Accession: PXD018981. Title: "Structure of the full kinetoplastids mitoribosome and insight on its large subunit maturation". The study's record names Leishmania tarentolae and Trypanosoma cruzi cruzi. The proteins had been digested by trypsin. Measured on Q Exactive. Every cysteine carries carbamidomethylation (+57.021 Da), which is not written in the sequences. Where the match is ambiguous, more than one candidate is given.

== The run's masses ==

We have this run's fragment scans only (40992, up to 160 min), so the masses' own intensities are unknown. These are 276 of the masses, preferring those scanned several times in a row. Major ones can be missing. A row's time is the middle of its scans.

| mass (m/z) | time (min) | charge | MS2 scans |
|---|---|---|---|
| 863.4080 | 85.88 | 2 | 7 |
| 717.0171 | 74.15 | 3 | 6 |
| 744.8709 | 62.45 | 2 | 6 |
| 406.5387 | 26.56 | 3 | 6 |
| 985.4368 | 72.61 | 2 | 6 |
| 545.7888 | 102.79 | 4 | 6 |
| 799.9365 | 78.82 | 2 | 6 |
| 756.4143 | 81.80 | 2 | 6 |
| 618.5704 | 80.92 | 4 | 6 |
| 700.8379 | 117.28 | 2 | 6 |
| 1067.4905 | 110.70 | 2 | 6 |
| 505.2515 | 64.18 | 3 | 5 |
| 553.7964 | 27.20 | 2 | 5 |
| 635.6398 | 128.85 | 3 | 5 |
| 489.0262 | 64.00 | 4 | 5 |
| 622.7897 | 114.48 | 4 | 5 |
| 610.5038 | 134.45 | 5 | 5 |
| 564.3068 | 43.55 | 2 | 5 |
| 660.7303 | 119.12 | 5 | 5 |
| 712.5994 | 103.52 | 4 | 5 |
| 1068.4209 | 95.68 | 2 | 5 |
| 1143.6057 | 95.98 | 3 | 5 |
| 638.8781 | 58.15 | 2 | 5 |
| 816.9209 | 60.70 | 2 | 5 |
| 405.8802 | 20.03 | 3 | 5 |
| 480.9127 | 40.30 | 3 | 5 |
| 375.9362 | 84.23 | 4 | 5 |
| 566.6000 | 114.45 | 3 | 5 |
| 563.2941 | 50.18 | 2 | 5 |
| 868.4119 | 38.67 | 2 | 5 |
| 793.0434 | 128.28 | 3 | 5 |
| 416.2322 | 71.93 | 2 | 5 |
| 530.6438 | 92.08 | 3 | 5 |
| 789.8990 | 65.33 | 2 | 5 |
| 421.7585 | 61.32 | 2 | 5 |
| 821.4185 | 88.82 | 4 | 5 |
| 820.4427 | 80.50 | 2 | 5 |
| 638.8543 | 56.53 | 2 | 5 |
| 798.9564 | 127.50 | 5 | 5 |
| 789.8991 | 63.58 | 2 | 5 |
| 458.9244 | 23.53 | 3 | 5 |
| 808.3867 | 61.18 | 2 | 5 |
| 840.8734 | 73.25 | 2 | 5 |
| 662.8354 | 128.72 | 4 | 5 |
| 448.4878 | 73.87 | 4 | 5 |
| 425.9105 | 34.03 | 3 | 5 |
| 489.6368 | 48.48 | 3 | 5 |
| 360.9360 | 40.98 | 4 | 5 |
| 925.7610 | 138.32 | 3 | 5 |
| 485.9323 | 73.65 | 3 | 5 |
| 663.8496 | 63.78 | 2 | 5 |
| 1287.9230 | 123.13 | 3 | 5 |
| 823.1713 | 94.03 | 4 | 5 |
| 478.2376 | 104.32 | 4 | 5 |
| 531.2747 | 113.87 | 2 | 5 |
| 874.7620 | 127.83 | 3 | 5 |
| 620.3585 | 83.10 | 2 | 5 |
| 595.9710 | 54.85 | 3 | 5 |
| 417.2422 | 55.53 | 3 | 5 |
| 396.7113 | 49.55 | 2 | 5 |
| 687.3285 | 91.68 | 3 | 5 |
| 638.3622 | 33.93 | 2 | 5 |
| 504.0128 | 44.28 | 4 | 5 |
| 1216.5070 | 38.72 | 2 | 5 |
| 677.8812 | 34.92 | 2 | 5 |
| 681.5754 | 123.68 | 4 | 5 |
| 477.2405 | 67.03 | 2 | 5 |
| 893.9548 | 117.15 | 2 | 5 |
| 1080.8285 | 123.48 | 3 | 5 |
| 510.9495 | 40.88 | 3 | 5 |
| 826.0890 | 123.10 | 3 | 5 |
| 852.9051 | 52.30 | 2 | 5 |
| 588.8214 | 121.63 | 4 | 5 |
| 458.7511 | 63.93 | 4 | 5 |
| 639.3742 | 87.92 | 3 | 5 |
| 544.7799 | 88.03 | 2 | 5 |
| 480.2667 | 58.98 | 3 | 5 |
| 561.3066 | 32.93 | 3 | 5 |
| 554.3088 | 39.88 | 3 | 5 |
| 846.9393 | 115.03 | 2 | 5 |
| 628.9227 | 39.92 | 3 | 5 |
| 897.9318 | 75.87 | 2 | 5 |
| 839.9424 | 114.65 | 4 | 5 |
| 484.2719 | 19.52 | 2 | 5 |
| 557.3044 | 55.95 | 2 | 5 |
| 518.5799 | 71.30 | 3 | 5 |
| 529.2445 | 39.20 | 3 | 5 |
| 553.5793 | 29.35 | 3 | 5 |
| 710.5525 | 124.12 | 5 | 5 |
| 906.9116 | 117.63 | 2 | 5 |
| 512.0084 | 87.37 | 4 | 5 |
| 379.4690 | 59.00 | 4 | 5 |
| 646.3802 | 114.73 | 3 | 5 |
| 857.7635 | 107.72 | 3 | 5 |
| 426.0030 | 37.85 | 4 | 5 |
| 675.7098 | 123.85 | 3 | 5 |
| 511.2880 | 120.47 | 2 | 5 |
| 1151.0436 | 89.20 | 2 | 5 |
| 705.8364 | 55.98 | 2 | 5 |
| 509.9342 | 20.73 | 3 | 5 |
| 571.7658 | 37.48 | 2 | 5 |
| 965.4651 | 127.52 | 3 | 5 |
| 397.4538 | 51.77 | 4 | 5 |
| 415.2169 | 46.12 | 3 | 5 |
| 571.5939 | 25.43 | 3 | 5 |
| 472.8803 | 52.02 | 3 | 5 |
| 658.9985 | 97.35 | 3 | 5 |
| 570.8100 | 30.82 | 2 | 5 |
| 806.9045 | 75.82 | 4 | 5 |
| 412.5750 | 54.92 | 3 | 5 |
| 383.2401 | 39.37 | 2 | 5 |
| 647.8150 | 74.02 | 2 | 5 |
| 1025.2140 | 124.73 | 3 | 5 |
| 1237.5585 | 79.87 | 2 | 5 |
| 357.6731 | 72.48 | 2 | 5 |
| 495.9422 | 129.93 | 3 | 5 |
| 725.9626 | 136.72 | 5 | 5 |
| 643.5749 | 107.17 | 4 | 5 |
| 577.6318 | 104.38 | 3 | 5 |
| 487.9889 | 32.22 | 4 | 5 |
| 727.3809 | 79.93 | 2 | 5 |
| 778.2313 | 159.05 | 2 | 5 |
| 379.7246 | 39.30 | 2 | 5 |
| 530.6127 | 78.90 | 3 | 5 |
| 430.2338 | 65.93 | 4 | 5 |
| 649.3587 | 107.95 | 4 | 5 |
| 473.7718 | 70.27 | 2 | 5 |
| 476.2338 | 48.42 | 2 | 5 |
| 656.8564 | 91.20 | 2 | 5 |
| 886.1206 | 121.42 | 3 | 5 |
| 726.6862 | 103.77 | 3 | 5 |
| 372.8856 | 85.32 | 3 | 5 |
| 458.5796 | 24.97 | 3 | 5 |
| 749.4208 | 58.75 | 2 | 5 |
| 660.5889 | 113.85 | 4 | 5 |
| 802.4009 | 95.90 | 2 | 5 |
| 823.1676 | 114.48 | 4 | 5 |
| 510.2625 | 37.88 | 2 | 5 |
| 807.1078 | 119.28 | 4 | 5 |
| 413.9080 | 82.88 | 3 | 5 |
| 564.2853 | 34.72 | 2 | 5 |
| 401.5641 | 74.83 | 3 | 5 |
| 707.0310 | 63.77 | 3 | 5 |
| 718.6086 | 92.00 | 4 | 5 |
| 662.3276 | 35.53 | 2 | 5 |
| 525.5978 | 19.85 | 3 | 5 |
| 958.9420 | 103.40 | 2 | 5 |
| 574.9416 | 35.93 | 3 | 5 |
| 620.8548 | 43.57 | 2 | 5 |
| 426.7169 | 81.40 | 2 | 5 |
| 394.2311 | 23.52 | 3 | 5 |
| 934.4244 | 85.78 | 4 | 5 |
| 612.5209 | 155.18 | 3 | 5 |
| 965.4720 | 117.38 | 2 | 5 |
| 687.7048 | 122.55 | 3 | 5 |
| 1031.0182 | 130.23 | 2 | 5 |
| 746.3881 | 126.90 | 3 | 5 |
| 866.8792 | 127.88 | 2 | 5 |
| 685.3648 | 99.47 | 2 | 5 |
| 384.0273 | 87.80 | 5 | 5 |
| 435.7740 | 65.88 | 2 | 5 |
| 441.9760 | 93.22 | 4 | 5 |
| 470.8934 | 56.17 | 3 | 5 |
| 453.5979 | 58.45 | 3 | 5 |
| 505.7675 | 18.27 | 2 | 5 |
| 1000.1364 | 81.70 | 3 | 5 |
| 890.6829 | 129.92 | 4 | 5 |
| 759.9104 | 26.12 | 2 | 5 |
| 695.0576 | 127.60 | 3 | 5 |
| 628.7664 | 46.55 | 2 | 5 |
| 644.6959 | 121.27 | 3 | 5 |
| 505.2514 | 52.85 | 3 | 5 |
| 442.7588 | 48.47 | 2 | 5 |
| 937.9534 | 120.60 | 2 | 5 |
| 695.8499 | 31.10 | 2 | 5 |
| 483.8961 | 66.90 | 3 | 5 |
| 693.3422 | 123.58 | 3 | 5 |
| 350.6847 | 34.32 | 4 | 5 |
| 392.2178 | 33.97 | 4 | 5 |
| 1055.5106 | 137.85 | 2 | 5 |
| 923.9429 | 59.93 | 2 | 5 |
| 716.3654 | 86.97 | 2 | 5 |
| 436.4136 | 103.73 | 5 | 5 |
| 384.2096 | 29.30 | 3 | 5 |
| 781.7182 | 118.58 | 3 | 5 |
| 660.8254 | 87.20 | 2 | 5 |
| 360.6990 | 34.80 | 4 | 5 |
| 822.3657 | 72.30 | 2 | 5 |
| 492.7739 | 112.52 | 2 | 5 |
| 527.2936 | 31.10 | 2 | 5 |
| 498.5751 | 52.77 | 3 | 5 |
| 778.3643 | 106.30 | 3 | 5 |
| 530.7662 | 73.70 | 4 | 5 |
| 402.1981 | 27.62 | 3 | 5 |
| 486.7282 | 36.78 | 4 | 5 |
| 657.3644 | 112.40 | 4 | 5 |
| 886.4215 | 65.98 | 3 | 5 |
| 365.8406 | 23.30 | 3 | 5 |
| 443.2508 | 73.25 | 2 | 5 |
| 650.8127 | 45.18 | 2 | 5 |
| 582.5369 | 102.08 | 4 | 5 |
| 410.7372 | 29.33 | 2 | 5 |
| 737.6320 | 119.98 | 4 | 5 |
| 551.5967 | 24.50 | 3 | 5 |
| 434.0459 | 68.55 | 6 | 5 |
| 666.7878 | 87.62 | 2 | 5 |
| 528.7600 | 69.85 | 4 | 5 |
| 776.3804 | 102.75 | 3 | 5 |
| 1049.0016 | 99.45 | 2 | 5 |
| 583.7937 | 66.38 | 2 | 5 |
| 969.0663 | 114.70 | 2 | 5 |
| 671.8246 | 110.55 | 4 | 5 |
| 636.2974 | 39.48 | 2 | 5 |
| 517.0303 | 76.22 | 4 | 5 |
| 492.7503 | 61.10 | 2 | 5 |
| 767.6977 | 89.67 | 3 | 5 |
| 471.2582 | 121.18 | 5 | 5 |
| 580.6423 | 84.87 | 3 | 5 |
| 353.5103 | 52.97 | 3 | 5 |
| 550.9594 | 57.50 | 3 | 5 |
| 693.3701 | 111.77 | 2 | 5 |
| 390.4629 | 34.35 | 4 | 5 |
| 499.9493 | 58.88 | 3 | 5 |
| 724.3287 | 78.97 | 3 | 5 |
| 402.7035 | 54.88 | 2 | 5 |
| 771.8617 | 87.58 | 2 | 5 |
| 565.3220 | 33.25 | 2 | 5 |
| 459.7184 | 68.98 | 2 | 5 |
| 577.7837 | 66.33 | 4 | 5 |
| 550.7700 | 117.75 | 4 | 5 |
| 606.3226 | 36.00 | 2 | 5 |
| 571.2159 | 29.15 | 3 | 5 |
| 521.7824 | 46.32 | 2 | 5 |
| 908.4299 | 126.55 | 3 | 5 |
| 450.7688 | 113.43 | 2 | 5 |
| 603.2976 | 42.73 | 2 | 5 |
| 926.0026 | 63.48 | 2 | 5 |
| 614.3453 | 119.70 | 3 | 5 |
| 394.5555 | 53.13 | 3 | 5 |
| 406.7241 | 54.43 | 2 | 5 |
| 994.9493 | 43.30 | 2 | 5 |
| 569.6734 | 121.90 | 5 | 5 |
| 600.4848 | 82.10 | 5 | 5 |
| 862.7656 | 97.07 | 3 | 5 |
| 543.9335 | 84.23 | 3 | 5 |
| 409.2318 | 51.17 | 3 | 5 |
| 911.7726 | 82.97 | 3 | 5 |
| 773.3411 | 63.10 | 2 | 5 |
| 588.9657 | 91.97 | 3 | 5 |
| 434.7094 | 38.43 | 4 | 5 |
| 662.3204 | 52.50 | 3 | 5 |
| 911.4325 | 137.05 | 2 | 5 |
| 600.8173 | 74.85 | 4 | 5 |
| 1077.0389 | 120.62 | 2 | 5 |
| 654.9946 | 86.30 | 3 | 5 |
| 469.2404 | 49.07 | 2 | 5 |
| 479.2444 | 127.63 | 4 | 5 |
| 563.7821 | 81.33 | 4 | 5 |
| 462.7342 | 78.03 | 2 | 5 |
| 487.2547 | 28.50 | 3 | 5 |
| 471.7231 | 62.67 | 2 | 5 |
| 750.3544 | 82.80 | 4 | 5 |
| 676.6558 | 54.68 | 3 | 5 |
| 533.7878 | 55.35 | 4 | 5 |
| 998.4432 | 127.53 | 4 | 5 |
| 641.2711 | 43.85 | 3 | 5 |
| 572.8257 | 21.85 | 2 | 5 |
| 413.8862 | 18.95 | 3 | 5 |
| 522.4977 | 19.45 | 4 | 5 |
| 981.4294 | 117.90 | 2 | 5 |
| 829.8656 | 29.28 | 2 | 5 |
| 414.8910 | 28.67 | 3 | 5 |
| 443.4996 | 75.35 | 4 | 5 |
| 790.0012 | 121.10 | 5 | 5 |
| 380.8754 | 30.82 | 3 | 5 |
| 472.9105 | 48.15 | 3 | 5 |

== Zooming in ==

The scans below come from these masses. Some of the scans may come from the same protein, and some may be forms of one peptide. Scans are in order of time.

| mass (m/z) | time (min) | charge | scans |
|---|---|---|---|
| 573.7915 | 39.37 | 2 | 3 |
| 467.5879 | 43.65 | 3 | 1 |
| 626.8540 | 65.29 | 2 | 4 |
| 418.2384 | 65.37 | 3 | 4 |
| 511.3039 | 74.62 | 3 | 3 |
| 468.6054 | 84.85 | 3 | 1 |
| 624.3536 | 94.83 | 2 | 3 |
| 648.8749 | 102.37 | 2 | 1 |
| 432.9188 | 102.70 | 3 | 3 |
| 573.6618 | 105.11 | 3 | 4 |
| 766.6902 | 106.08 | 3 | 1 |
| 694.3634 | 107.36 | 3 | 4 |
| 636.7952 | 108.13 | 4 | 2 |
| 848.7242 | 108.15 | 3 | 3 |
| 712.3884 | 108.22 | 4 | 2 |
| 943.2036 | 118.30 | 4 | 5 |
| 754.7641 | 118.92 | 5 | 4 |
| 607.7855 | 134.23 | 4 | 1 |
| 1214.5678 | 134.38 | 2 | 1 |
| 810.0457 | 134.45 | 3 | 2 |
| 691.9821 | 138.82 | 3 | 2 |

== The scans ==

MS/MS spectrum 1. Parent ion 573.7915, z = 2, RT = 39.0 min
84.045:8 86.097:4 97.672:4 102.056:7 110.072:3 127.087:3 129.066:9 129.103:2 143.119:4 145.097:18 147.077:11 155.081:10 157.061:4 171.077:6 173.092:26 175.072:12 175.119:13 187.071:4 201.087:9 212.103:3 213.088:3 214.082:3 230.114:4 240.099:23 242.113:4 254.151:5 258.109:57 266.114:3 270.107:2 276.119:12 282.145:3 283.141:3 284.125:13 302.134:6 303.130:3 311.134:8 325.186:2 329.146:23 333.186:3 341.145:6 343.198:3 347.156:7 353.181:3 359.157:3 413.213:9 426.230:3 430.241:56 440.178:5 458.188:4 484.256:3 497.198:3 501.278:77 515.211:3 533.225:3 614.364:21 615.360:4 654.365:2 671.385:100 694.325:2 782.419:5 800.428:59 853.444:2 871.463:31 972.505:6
What it could be:
1) SSTAEGIAPSAR, 99%
Protein: Ribosomal protein S8 (LtaPh_1808100, A0A640KDX6)
Marked peaks:
ion	m/z
imm(E-H2O)	84.05
imm(L/I)	86.10
imm(E)	102.06
int. TA-CO	145.10
a2	147.08
int. TA-H2O	155.08
b2-H2O	157.06
int. TA	173.09
b2	175.07
y1	175.12
int. EG	187.07
int. AE	201.09
b3-H2O	258.11
b3	276.12
int. TAE-H2O	284.13
int. TAE	302.13
b4-H2O	329.15
y3	333.19
b4	347.16
int. TAEG	359.16
y4-NH3	413.21
y4	430.24
b5-H2O	458.19
y5-NH3	484.26
y5	501.28
b6-H2O	515.21
b6	533.23
y6	614.36
y7	671.39
y8-H2O	782.42
y8	800.43
y9	871.46
y10	972.51

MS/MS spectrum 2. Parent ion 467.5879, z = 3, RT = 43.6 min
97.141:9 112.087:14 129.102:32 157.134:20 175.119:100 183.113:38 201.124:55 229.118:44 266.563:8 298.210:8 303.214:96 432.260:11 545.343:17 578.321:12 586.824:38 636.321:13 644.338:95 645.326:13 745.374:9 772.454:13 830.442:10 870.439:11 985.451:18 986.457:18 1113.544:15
What it could be:
1) LDEDRVQLEKR, 99%
Protein: Ribosomal protein S8 (LtaPh_1808100, A0A640KDX6)
Marked peaks:
ion	m/z
imm(R-NH3)	112.09
y1	175.12
a2	201.12
b2	229.12
y2	303.21
y3	432.26
y4	545.34
y9++	586.82
y10++	644.34

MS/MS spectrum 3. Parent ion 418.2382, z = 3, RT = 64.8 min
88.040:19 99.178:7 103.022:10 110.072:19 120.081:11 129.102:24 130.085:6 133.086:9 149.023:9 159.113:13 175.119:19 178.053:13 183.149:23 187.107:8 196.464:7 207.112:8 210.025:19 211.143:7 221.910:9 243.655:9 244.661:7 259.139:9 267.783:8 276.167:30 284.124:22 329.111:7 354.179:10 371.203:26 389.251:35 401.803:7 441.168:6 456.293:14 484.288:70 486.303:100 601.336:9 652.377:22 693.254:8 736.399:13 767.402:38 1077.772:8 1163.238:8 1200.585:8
What it could be:
1) VRDLPADPITR, 99%
Protein: Ribosomal protein S8 (LtaPh_1808100, A0A640KDX6)
Marked peaks:
ion	m/z
imm(D)	88.04
b2-NH3++	120.08
y1	175.12
int. LP-CO	183.15
int. LP	211.14
y4++	243.66
y2-NH3	259.14
y2	276.17
int. PAD	284.12
b3-NH3	354.18
b3	371.20
y3	389.25
a4	456.29
b4	484.29
y4	486.30
y5	601.34
b6	652.38
b7	767.40

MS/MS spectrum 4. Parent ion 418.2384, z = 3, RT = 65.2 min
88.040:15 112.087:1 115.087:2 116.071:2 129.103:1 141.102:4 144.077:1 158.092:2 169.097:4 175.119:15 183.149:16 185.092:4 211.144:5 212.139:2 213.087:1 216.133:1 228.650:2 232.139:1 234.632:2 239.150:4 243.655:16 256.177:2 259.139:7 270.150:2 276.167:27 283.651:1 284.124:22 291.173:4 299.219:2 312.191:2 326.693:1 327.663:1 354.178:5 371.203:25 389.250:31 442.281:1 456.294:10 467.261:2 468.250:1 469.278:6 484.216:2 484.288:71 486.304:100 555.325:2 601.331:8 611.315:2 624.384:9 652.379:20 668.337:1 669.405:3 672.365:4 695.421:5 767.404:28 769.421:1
Same precursor as scan 3 and at about the same time. Recurring here: scan 3's b6, b7, y1, y2, y3, y4, y4++ and y5.
What it could be:
1) VRDLPADPITR, 99%
Protein: Ribosomal protein S8 (LtaPh_1808100, A0A640KDX6)
Marked peaks:
ion	m/z
imm(D)	88.04
imm(R-NH3)	112.09
int. PA-CO	141.10
y1-NH3	158.09
int. PA	169.10
y1	175.12
int. LP-CO	183.15
int. DP-CO	185.09
int. LP	211.14
int. DP	213.09
b2-NH3	239.15
y4++	243.66
b2	256.18
y2-NH3	259.14
y2	276.17
int. PAD	284.12
b5++	291.17
int. PIT	312.19
b6++	326.69
b3-NH3	354.18
b3	371.20
y3	389.25
a4	456.29
b4-NH3	467.26
y4-NH3	469.28
b4	484.29
y4	486.30
y5	601.33
a6	624.38
b6	652.38
y6	672.37
b7	767.40
y7	769.42

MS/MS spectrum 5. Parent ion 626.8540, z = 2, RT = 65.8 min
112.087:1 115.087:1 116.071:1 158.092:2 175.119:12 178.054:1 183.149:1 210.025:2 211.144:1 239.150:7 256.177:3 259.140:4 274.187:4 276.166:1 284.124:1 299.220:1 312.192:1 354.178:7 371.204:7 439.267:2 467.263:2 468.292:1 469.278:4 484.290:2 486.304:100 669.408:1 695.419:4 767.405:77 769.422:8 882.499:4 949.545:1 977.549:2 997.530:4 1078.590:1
Same neutral mass as scan 4, at another charge. Recurring here: scan 4's b2, b3, b4, b7, y1, y2, y4 and y7.
What it could be:
1) VRDLPADPITR, 99%
Protein: Ribosomal protein S8 (LtaPh_1808100, A0A640KDX6)
Marked peaks:
ion	m/z
imm(R-NH3)	112.09
y1-NH3	158.09
y1	175.12
int. LP-CO	183.15
int. LP	211.14
b2-NH3	239.15
b2	256.18
y2-NH3	259.14
y2	276.17
int. PAD	284.12
int. PIT	312.19
b3-NH3	354.18
b3	371.20
b4-NH3	467.26
y4-H2O	468.29
y4-NH3	469.28
b4	484.29
y4	486.30
b7	767.41
y7	769.42
y8	882.50
a9	949.55
b9	977.55
y9	997.53
b10	1078.59

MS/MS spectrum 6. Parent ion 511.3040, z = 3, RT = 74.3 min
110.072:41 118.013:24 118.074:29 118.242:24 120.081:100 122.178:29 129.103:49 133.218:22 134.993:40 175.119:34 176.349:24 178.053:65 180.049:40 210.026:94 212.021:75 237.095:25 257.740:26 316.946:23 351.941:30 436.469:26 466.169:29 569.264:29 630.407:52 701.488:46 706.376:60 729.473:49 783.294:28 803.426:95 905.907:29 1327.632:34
What it could be:
1) KRFVVVPSTIETR, 90%
Protein: Ribosomal protein S8 (LtaPh_1808100, A0A640KDX6)
Marked peaks:
ion	m/z
imm(F)	120.08
y1	175.12
b5	630.41
y6	706.38
b6	729.47
y7	803.43

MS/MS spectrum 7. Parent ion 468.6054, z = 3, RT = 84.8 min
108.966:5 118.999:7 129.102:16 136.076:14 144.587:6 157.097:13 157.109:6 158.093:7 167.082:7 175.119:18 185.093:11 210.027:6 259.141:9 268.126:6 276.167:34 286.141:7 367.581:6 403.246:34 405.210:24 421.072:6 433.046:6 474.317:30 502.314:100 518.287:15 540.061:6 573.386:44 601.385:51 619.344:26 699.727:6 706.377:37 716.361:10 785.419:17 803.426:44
Relative to scan 6, the neutral mass is about 128.10 Da lighter. Shared peaks include scan 6's y1, y6 and y7. Shifted by that mass: scan 6's b5 to 502.31 (b4 here), b6 to 601.39 (b5 here).
What it could be:
1) RFVVVPSTIETR, 99%
Protein: Ribosomal protein S8 (LtaPh_1808100, A0A640KDX6)
Marked peaks:
ion	m/z
int. PS-CO	157.10
y1-H2O	157.11
y1-NH3	158.09
int. PS-H2O	167.08
y1	175.12
int. PS	185.09
y2-NH3	259.14
y2	276.17
int. PST	286.14
b3	403.25
y3	405.21
a4	474.32
b4	502.31
a5	573.39
b5	601.39
y5	619.34
y6	706.38
y7-H2O	785.42
y7	803.43

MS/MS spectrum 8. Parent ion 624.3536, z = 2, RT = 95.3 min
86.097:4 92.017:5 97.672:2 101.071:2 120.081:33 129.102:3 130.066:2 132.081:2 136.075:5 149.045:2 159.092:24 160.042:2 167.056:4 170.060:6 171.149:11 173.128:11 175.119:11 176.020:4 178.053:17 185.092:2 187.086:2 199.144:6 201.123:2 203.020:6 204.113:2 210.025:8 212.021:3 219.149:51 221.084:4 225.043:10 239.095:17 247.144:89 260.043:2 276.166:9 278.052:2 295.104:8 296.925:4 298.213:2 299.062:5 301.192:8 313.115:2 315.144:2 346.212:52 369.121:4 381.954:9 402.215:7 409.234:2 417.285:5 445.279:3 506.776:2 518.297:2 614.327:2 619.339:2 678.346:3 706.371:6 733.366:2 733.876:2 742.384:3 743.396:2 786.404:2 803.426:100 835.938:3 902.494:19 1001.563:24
Compared with scan 7, the neutral mass is about 156.10 Da lighter. Recurring here: scan 7's y1, y2, y5, y6 and y7. Moved by the same mass: scan 7's b3 to 247.14 (b2 here), b4 to 346.21 (b3 here), b5 to 445.28 (b4 here).
What it could be:
1) FVVVPSTIETR, 99%
Protein: Ribosomal protein S8 (LtaPh_1808100, A0A640KDX6)
Marked peaks:
ion	m/z
imm(L/I)	86.10
imm(F)	120.08
int. VV-CO	171.15
y1	175.12
int. PS	185.09
int. VV	199.14
a2	219.15
b2	247.14
y2	276.17
int. VVV	298.21
b3	346.21
y7++	402.22
a4	417.29
b4	445.28
y4	518.30
y5	619.34
y6	706.37
y7-NH3	786.40
y7	803.43
y8	902.49
y9	1001.56

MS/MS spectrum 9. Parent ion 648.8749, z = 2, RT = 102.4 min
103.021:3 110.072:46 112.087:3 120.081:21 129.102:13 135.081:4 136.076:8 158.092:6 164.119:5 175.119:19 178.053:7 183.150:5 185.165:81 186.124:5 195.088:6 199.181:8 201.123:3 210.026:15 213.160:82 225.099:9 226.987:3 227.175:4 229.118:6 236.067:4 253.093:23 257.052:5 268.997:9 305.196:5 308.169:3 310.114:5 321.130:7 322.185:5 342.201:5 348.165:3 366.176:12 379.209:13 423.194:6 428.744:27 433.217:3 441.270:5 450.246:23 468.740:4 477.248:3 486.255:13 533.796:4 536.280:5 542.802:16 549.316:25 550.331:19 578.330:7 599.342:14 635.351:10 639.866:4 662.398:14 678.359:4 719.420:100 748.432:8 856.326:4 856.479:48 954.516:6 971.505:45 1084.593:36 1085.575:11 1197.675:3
What it could be:
1) VLLDHGLVAGFR, 99%
Protein: Ribosomal protein S8 (LtaPh_1808100, A0A640KDX6)
Marked peaks:
ion	m/z
imm(H)	110.07
imm(R-NH3)	112.09
imm(F)	120.08
y1-NH3	158.09
y1	175.12
a2	185.17
int. HG	195.09
int. LL-CO	199.18
int. LD-CO	201.12
b2	213.16
int. DH-CO	225.10
int. LL	227.18
int. LD	229.12
int. DH	253.09
int. HGL	308.17
int. DHG	310.11
y2	322.19
int. LLD	342.20
int. LDH	366.18
y3	379.21
y8++	428.74
y4-NH3	433.22
b4	441.27
y4	450.25
y9-H2O++	477.25
y9++	486.26
y10-H2O++	533.80
y10++	542.80
y5	549.32
b5	578.33
y11++	599.34
b6	635.35
precursor-H2O++	639.87
y6	662.40
y7	719.42
b7	748.43
y8	856.48
y9	971.51
y10	1084.59
y11	1197.68

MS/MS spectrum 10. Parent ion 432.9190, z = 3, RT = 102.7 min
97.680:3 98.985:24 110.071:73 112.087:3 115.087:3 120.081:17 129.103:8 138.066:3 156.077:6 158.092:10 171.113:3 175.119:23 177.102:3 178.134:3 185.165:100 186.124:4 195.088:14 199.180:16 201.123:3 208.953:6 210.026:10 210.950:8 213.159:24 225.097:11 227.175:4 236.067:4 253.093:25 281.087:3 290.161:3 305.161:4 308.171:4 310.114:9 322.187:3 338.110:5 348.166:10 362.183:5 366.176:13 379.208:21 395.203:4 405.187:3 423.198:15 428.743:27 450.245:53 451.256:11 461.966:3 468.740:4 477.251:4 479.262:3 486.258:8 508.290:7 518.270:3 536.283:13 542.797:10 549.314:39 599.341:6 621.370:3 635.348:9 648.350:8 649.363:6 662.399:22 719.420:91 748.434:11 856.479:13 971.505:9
The same neutral mass as scan 9, at another charge and at about the same time. Recurring here: scan 9's y6, y7, y8, y8++, y9, y9++, y10++ and y11++.
What it could be:
1) VLLDHGLVAGFR, 99%
Protein: Ribosomal protein S8 (LtaPh_1808100, A0A640KDX6)
Marked peaks:
ion	m/z
imm(H)	110.07
imm(R-NH3)	112.09
imm(F)	120.08
y1-NH3	158.09
int. GL	171.11
y1	175.12
a2	185.17
int. HG	195.09
int. LL-CO	199.18
b2	213.16
int. DH-CO	225.10
int. LL	227.18
int. DH	253.09
y2-NH3	305.16
int. HGL	308.17
int. DHG	310.11
y2	322.19
y3-NH3	362.18
int. LDH	366.18
y3	379.21
int. LDHG	423.20
y8++	428.74
y4	450.25
y9-H2O++	477.25
int. LLDH	479.26
y9++	486.26
y10++	542.80
y5	549.31
y11++	599.34
b6	635.35
y6	662.40
y7	719.42
b7	748.43
y8	856.48
y9	971.51

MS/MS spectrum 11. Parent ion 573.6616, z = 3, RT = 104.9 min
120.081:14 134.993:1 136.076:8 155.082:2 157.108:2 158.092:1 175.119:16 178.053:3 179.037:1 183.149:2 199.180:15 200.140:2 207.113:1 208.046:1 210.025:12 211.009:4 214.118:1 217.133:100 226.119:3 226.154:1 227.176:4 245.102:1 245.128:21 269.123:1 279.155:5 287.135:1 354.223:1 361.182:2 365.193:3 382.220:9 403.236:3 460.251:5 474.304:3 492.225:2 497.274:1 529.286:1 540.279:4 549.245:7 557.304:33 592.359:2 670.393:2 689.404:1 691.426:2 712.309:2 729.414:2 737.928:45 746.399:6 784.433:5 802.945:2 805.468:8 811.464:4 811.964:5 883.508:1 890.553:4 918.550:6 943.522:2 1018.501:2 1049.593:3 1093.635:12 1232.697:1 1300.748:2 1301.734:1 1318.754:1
What it could be:
1) PFPQRPLVNLPGVER, 99%
Protein: Ribosomal protein S8 (LtaPh_1808100, A0A640KDX6)
Marked peaks:
ion	m/z
imm(F)	120.08
int. PG	155.08
y1-H2O	157.11
y1-NH3	158.09
y1	175.12
int. VN	214.12
a2	217.13
int. PQ	226.12
b2	245.13
y5++	279.16
y2-NH3	287.14
int. PQR	382.22
y3	403.24
y4	460.25
int. FPQR	529.29
y5-NH3	540.28
y5	557.30
int. PQRPL	592.36
y6	670.39
y12++	689.40
int. PQRPLV	691.43
y13-NH3++	729.41
y13++	737.93
y7	784.43
y14-NH3++	802.95
y14++	811.46
y14++ isotope	811.96
y8	883.51
b9	1049.59
y10	1093.64
y11-NH3	1232.70

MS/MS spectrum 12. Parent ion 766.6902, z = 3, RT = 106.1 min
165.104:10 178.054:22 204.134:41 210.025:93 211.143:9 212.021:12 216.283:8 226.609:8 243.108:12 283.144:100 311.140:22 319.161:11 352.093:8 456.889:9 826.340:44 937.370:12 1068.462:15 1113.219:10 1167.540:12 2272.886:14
What it could be:
1) YFQNEPTLHVIEPCSYDGK picked at isotope +1, 90%
Protein: Ribosomal protein S8 (LtaPh_1808100, A0A640KDX6)
Marked peaks:
ion	m/z
y2	204.13
int. QN	243.11
a2	283.14
b2	311.14
y3	319.16
y7	826.34
y8-H2O	937.37
y9	1068.46
y10	1167.54

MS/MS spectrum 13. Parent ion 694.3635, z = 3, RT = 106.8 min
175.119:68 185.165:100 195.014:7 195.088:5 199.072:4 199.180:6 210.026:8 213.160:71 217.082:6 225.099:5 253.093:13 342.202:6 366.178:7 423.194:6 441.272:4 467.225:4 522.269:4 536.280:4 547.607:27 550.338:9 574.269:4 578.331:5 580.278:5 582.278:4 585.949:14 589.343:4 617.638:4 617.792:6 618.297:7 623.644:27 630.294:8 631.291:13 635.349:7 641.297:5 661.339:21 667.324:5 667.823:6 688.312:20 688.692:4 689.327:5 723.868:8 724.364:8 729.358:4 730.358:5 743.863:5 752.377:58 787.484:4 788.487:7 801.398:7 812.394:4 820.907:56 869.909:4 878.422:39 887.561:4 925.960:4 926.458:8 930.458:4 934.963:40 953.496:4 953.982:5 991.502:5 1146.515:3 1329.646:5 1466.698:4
Against scan 9, this peptide measures about 784.33 Da heavier. Shared peaks include scan 9's b2, b4, b5, b6 and y1. Shifted by that mass, divided by the ion's charge: scan 9's y8++ to 820.91 (y14++ here), y9++ to 878.42 (y15++ here), y10++ to 934.96 (y16++ here), y11++ to 991.50 (y17++ here).
What it could be:
1) VLLDHGLVAGFRDFHNDR, 99%
Protein: Ribosomal protein S8 (LtaPh_1808100, A0A640KDX6)
Marked peaks:
ion	m/z
y1	175.12
a2	185.17
int. HG	195.09
b2	213.16
int. DH-CO	225.10
int. DH	253.09
int. LLD	342.20
int. LDH	366.18
b4	441.27
a5	550.34
b5	578.33
y15+++	585.95
y10++	617.79
y10++ isotope	618.30
y16+++	623.64
b6	635.35
y17+++	661.34
y11++	667.32
y11++ isotope	667.82
y5	688.31
precursor-NH3+++	688.69
y12++	723.87
y12++ isotope	724.36
y13-NH3++	743.86
y13++	752.38
y14-NH3++	812.39
y14++	820.91
y15-NH3++	869.91
y15++	878.42
y16-H2O++	925.96
y16-NH3++	926.46
y16++	934.96
b17++	953.98
y17++	991.50
y9-NH3	1146.52

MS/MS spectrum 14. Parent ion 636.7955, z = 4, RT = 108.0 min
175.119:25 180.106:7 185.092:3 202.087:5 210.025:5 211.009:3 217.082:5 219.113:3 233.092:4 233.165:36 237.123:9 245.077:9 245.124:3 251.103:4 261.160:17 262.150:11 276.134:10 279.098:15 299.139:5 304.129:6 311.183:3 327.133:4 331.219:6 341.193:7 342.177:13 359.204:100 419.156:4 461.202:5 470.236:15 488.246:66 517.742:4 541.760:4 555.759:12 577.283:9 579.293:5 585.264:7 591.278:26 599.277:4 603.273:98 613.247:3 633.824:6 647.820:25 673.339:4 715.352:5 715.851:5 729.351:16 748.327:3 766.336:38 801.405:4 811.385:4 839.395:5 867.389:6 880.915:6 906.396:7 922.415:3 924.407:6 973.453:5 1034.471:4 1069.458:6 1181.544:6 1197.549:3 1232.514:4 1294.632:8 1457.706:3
What it could be:
1) LFFQHQGDHALYYGTYDEPSR, 99%
Protein: Ribosomal protein S8 (LtaPh_1808100, A0A640KDX6)
Marked peaks:
ion	m/z
y1	175.12
y3++	180.11
int. PS	185.09
int. DE-CO	217.08
a2	233.17
int. DE	245.08
y2-NH3	245.12
int. YD-CO	251.10
b2	261.16
y2	262.15
int. FQ	276.13
int. YD	279.10
int. YY-CO	299.14
int. YY	327.13
y3-H2O	341.19
y3-NH3	342.18
y3	359.20
y4-H2O	470.24
y4	488.25
b9++	555.76
y5-H2O	585.26
b10++	591.28
y5	603.27
b11++	647.82
b5	673.34
b12++	729.35
y6-H2O	748.33
y6	766.34
b6	801.41
b14++	839.40
y7	867.39
b15-H2O++	880.92
y8-H2O	906.40
y8	924.41
b8	973.45
y9-H2O	1069.46
b10	1181.54
y10-H2O	1232.51
b11	1294.63
b12	1457.71

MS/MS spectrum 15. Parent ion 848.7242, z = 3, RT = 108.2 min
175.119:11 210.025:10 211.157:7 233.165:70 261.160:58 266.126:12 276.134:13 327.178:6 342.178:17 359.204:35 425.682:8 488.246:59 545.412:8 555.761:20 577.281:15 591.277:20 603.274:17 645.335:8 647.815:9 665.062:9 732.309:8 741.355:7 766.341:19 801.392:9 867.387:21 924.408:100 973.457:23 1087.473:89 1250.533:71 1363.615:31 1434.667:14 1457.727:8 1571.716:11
The same neutral mass as scan 14, in a different charge state and at about the same time. Shared peaks include scan 14's b11++, y1, y3, y4, y5, y6, y7 and y8.
What it could be:
1) LFFQHQGDHALYYGTYDEPSR, 99%
Protein: Ribosomal protein S8 (LtaPh_1808100, A0A640KDX6)
Marked peaks:
ion	m/z
y1	175.12
a2	233.17
b2	261.16
int. QH	266.13
int. FQ	276.13
y3-NH3	342.18
y3	359.20
y7-NH3++	425.68
y4	488.25
b9++	555.76
b10++	591.28
y5	603.27
b11++	647.82
y6	766.34
y7	867.39
y8	924.41
b8	973.46
y9	1087.47
y10	1250.53
y11	1363.62
y12	1434.67
y13	1571.72

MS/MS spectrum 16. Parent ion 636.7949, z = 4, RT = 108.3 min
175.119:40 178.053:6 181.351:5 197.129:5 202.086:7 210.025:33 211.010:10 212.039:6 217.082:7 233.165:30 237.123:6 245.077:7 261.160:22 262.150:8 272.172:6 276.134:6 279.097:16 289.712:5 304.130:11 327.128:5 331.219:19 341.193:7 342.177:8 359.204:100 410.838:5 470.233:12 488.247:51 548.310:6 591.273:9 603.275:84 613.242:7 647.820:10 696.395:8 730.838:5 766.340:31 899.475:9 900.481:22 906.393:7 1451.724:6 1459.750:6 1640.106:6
Same neutral mass as scan 15, at another charge and at about the same time. The peaks in common include that scan's b2, b10++, b11++, y1, y3, y4, y5 and y6.
What it could be:
1) LFFQHQGDHALYYGTYDEPSR, 90%
Protein: Ribosomal protein S8 (LtaPh_1808100, A0A640KDX6)
Marked peaks:
ion	m/z
y1	175.12
int. DE-CO	217.08
a2	233.17
int. DE	245.08
b2	261.16
y2	262.15
int. FQ	276.13
int. YD	279.10
y3-H2O	341.19
y3-NH3	342.18
y3	359.20
y4-H2O	470.23
y4	488.25
b10++	591.27
y5	603.28
b11++	647.82
y6	766.34
y8-H2O	906.39

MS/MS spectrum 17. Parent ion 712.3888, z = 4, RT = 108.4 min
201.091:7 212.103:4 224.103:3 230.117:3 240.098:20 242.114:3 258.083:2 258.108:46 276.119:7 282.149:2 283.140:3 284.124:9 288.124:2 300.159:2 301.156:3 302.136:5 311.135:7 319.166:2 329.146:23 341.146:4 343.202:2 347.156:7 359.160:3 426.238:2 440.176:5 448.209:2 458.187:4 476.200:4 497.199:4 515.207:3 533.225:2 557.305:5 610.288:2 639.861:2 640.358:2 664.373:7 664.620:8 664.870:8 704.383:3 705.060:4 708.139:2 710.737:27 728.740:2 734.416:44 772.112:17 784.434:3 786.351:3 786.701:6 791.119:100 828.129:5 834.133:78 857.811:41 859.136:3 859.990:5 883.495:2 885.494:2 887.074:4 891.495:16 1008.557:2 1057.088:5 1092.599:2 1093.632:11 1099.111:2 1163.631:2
Compared with scan 11, this peptide measures about 1127.56 Da heavier. Shared peaks include that scan's y5, y7, y8 and y10.
What it could be:
1) SSTAEGIAPSARPFPQRPLVNLPGVER, 90%
Protein: Ribosomal protein S8 (LtaPh_1808100, A0A640KDX6)
Marked peaks:
ion	m/z
b3-H2O	258.11
b3	276.12
int. TAE-H2O	284.12
int. TAE	302.14
b4-H2O	329.15
b4	347.16
b5-H2O	458.19
b5	476.20
b6-H2O	515.21
b6	533.23
y5	557.31
precursor-NH3++++	708.14
y19+++	710.74
y20+++	734.42
y21+++	772.11
y7	784.43
y22+++	791.12
y23+++	834.13
y24+++	857.81
y15++	859.99
y8	883.50
y25+++	891.50
y18-NH3++	1008.56
y19-NH3++	1057.09
y20-NH3++	1092.60
y10	1093.63

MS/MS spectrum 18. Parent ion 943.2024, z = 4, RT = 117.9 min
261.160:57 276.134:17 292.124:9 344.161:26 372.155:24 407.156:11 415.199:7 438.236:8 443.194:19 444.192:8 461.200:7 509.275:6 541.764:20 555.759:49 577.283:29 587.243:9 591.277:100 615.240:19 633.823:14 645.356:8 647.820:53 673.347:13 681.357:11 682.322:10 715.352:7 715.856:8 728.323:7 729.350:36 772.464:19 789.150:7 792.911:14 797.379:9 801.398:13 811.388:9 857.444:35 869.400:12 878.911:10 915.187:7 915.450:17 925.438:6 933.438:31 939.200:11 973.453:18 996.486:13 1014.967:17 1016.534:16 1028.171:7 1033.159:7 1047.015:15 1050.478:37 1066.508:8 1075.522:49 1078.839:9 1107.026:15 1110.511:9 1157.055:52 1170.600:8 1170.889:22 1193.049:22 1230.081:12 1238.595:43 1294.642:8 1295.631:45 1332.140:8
Compared with scan 14, the neutral mass is about 1225.63 Da heavier. Shared peaks include scan 14's b5, b6, b8, b9++, b10++, b11, b11++ and b12++. Shifted by that mass, divided by the ion's charge: scan 14's y3++ to 792.91 (y13++ here).
What it could be:
1) LFFQHQGDHALYYGTYDEPSRLDEDRVQLEK, 99%
Protein: Ribosomal protein S8 (LtaPh_1808100, A0A640KDX6)
Marked peaks:
ion	m/z
b2	261.16
int. FQ	276.13
b9++	555.76
b10++	591.28
b11++	647.82
b5	673.35
b12++	729.35
y6	772.46
y13++	792.91
b6	801.40
y14++	857.44
b8	973.45
y16++	996.49
y8	1016.53
y26+++	1033.16
y17++	1047.02
y18-H2O++	1066.51
y18++	1075.52
y27+++	1078.84
b9	1110.51
y19++	1157.06
y20-NH3++	1230.08
y20++	1238.60
b11	1294.64

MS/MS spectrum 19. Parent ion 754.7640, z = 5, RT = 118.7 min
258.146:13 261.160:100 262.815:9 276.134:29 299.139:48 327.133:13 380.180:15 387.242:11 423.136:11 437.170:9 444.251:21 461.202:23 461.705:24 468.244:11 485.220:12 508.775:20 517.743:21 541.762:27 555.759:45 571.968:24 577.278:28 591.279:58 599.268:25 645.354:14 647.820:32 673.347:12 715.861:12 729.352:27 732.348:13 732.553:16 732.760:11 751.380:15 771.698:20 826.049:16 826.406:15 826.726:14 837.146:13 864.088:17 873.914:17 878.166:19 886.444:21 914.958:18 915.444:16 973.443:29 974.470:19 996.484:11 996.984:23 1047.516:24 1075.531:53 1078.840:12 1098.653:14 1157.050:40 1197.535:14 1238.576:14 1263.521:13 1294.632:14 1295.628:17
The same neutral mass as scan 18, at another charge. Shared peaks include scan 18's b11, b11++, b12++, y16++, y18++, y19++, y20++ and y27+++.
What it could be:
1) LFFQHQGDHALYYGTYDEPSRLDEDRVQLEK, 90%
Protein: Ribosomal protein S8 (LtaPh_1808100, A0A640KDX6)
Marked peaks:
ion	m/z
y2-H2O	258.15
b2	261.16
int. FQ	276.13
int. YY-CO	299.14
int. YY	327.13
y7++	444.25
y8++	508.78
b9++	555.76
y14+++	571.97
b10++	591.28
a5	645.35
b11++	647.82
b5	673.35
b12++	729.35
y19+++	771.70
y20+++	826.05
y15++	914.96
b8	973.44
y16++	996.48
y16++ isotope	996.98
y18++	1075.53
y27+++	1078.84
y19++	1157.05
y20++	1238.58
b11	1294.63
b11 isotope	1295.63

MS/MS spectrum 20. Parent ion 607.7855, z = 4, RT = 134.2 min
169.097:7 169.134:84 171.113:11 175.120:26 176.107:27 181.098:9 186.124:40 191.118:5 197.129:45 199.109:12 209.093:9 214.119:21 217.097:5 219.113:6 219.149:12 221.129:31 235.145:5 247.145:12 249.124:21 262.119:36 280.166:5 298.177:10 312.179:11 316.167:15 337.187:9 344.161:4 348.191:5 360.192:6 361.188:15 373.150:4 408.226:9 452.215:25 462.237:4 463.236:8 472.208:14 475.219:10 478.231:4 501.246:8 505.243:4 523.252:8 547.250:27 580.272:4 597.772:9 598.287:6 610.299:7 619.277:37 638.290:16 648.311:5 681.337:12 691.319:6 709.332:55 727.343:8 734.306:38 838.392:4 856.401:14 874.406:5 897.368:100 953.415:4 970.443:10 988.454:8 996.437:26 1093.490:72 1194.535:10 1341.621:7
What it could be:
1) EPKDWAFNVFTPVYDFCHR, 99%
Protein: Ribosomal protein S8 (LtaPh_1808100, A0A640KDX6)
Marked peaks:
ion	m/z
b3-H2O++	169.10
int. PV-CO	169.13
y1	175.12
int. NV-CO	186.12
int. AF-CO	191.12
int. PV	197.13
a2	199.11
b2-H2O	209.09
int. NV	214.12
int. AF	219.11
int. VF-CO	219.15
int. FT-CO	221.13
int. VF	247.15
int. FT	249.12
int. FN	262.12
int. TPV-H2O	280.17
int. TPV	298.18
y2	312.18
b3-H2O	337.19
int. VFT	348.19
int. PVY	360.19
int. FNV	361.19
int. DWA	373.15
b4-H2O	452.22
int. NVFT	462.24
y3	472.21
int. PVYD	475.22
int. KDWA	501.25
y8++	547.25
y9++	597.77
y4	619.28
b5-H2O	638.29
b6-H2O	709.33
b6	727.34
y5	734.31
b7-H2O	856.40
b7	874.41
y6	897.37
b8-H2O	970.44
b8	988.45
y7	996.44
y8	1093.49
y9	1194.54
y10	1341.62

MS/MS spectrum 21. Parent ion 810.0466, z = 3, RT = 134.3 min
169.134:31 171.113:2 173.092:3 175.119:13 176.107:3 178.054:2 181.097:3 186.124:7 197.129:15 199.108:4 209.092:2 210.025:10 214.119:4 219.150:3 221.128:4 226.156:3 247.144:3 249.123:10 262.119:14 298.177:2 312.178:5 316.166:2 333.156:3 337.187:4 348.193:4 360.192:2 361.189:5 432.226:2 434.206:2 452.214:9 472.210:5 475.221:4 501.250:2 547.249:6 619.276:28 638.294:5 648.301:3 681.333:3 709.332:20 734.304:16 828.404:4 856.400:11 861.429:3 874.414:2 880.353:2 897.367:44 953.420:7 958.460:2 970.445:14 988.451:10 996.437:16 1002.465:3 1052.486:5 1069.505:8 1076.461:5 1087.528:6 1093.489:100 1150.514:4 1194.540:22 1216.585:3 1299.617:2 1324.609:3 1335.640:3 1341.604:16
Same neutral mass as scan 20, in a different charge state and at about the same time. Recurring here: that scan's y4, y5, y6, y7, y8, y8++, y9 and y10.
What it could be:
1) EPKDWAFNVFTPVYDFCHR, 99%
Protein: Ribosomal protein S8 (LtaPh_1808100, A0A640KDX6)
Marked peaks:
ion	m/z
int. PV-CO	169.13
y1	175.12
int. NV-CO	186.12
int. PV	197.13
a2	199.11
b2-H2O	209.09
int. NV	214.12
int. VF-CO	219.15
int. FT-CO	221.13
int. PK	226.16
int. VF	247.14
int. FT	249.12
int. FN	262.12
int. TPV	298.18
y2	312.18
int. AFN	333.16
b3-H2O	337.19
int. VFT	348.19
int. PVY	360.19
int. FNV	361.19
int. AFNV	432.23
b4-H2O	452.21
y3	472.21
int. PVYD	475.22
y8++	547.25
y4	619.28
b5-H2O	638.29
b6-H2O	709.33
y5	734.30
b7-H2O	856.40
b7	874.41
y6	897.37
b8-H2O	970.45
b8	988.45
y7	996.44
b9-H2O	1069.51
y8-NH3	1076.46
b9	1087.53
y8	1093.49
y9	1194.54
b10-H2O	1216.59
b11	1335.64
y10	1341.60

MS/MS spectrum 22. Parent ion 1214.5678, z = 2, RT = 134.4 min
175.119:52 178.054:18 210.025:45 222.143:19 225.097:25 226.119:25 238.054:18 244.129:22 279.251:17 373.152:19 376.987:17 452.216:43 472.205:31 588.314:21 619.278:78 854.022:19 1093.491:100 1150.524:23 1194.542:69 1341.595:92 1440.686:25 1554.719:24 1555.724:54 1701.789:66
The same neutral mass as scan 21, in a different charge state and at about the same time. The peaks in common include scan 21's y1, y3, y4, y8, y9 and y10.
What it could be:
1) EPKDWAFNVFTPVYDFCHR, 99%
Protein: Ribosomal protein S8 (LtaPh_1808100, A0A640KDX6)
Marked peaks:
ion	m/z
y1	175.12
int. KD	244.13
int. DWA	373.15
b4-H2O	452.22
y3	472.21
y4	619.28
y8	1093.49
y9	1194.54
y10	1341.60
y11	1440.69
y12	1554.72
y13	1701.79

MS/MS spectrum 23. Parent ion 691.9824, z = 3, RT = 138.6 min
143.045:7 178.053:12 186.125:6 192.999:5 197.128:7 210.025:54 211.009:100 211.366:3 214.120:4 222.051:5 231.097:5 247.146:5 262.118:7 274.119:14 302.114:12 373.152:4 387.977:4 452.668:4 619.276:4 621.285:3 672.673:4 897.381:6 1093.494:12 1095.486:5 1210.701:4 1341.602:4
Relative to scan 20, the neutral mass is about 354.19 Da lighter. Shared peaks include scan 20's y4, y6, y8 and y10. Moved by the same mass: that scan's b6 to 373.15 (b3 here).
What it could be:
1) DWAFNVFTPVYDFCHR, 90%
Protein: Ribosomal protein S8 (LtaPh_1808100, A0A640KDX6)
Marked peaks:
ion	m/z
a2	274.12
b2	302.11
b3	373.15
y4	619.28
y6	897.38
y8	1093.49
y10	1341.60

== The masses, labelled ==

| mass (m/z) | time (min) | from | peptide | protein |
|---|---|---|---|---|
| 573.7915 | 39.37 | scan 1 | SSTAEGIAPSAR | Ribosomal protein S8 (A0A640KDX6) |
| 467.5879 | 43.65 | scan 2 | LDEDRVQLEKR | Ribosomal protein S8 (A0A640KDX6) |
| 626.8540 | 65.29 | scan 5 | VRDLPADPITR | Ribosomal protein S8 (A0A640KDX6) |
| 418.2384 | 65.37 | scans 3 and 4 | VRDLPADPITR | Ribosomal protein S8 (A0A640KDX6) |
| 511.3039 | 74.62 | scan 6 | KRFVVVPSTIETR | Ribosomal protein S8 (A0A640KDX6) |
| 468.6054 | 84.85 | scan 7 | RFVVVPSTIETR | Ribosomal protein S8 (A0A640KDX6) |
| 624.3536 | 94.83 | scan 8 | FVVVPSTIETR | Ribosomal protein S8 (A0A640KDX6) |
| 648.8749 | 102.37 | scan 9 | VLLDHGLVAGFR | Ribosomal protein S8 (A0A640KDX6) |
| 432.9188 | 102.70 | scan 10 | VLLDHGLVAGFR | Ribosomal protein S8 (A0A640KDX6) |
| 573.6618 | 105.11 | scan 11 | PFPQRPLVNLPGVER | Ribosomal protein S8 (A0A640KDX6) |
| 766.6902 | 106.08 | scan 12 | YFQNEPTLHVIEPCSYDGK picked at isotope +1 | Ribosomal protein S8 (A0A640KDX6) |
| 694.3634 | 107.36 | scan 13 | VLLDHGLVAGFRDFHNDR | Ribosomal protein S8 (A0A640KDX6) |
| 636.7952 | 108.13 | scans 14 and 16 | LFFQHQGDHALYYGTYDEPSR | Ribosomal protein S8 (A0A640KDX6) |
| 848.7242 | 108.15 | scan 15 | LFFQHQGDHALYYGTYDEPSR | Ribosomal protein S8 (A0A640KDX6) |
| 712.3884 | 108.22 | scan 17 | SSTAEGIAPSARPFPQRPLVNLPGVER | Ribosomal protein S8 (A0A640KDX6) |
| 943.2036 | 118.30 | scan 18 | LFFQHQGDHALYYGTYDEPSRLDEDRVQLEK | Ribosomal protein S8 (A0A640KDX6) |
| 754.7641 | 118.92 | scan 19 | LFFQHQGDHALYYGTYDEPSRLDEDRVQLEK | Ribosomal protein S8 (A0A640KDX6) |
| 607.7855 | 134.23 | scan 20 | EPKDWAFNVFTPVYDFCHR | Ribosomal protein S8 (A0A640KDX6) |
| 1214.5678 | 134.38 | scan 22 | EPKDWAFNVFTPVYDFCHR | Ribosomal protein S8 (A0A640KDX6) |
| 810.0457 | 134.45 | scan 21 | EPKDWAFNVFTPVYDFCHR | Ribosomal protein S8 (A0A640KDX6) |
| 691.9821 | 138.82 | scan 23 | DWAFNVFTPVYDFCHR | Ribosomal protein S8 (A0A640KDX6) |

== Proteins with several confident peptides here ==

- Scans 1, 2, 3, 4, 5, 6, 7, 8, 9, 10, 11, 12, 13, 14, 15, 16, 17, 18, 19, 20, 21, 22 and 23: 15 peptides of Ribosomal protein S8 (LtaPh_1808100, A0A640KDX6). These scans cover residues 93-181, 190-202, 207-224 and 232-250 of its 305 residues.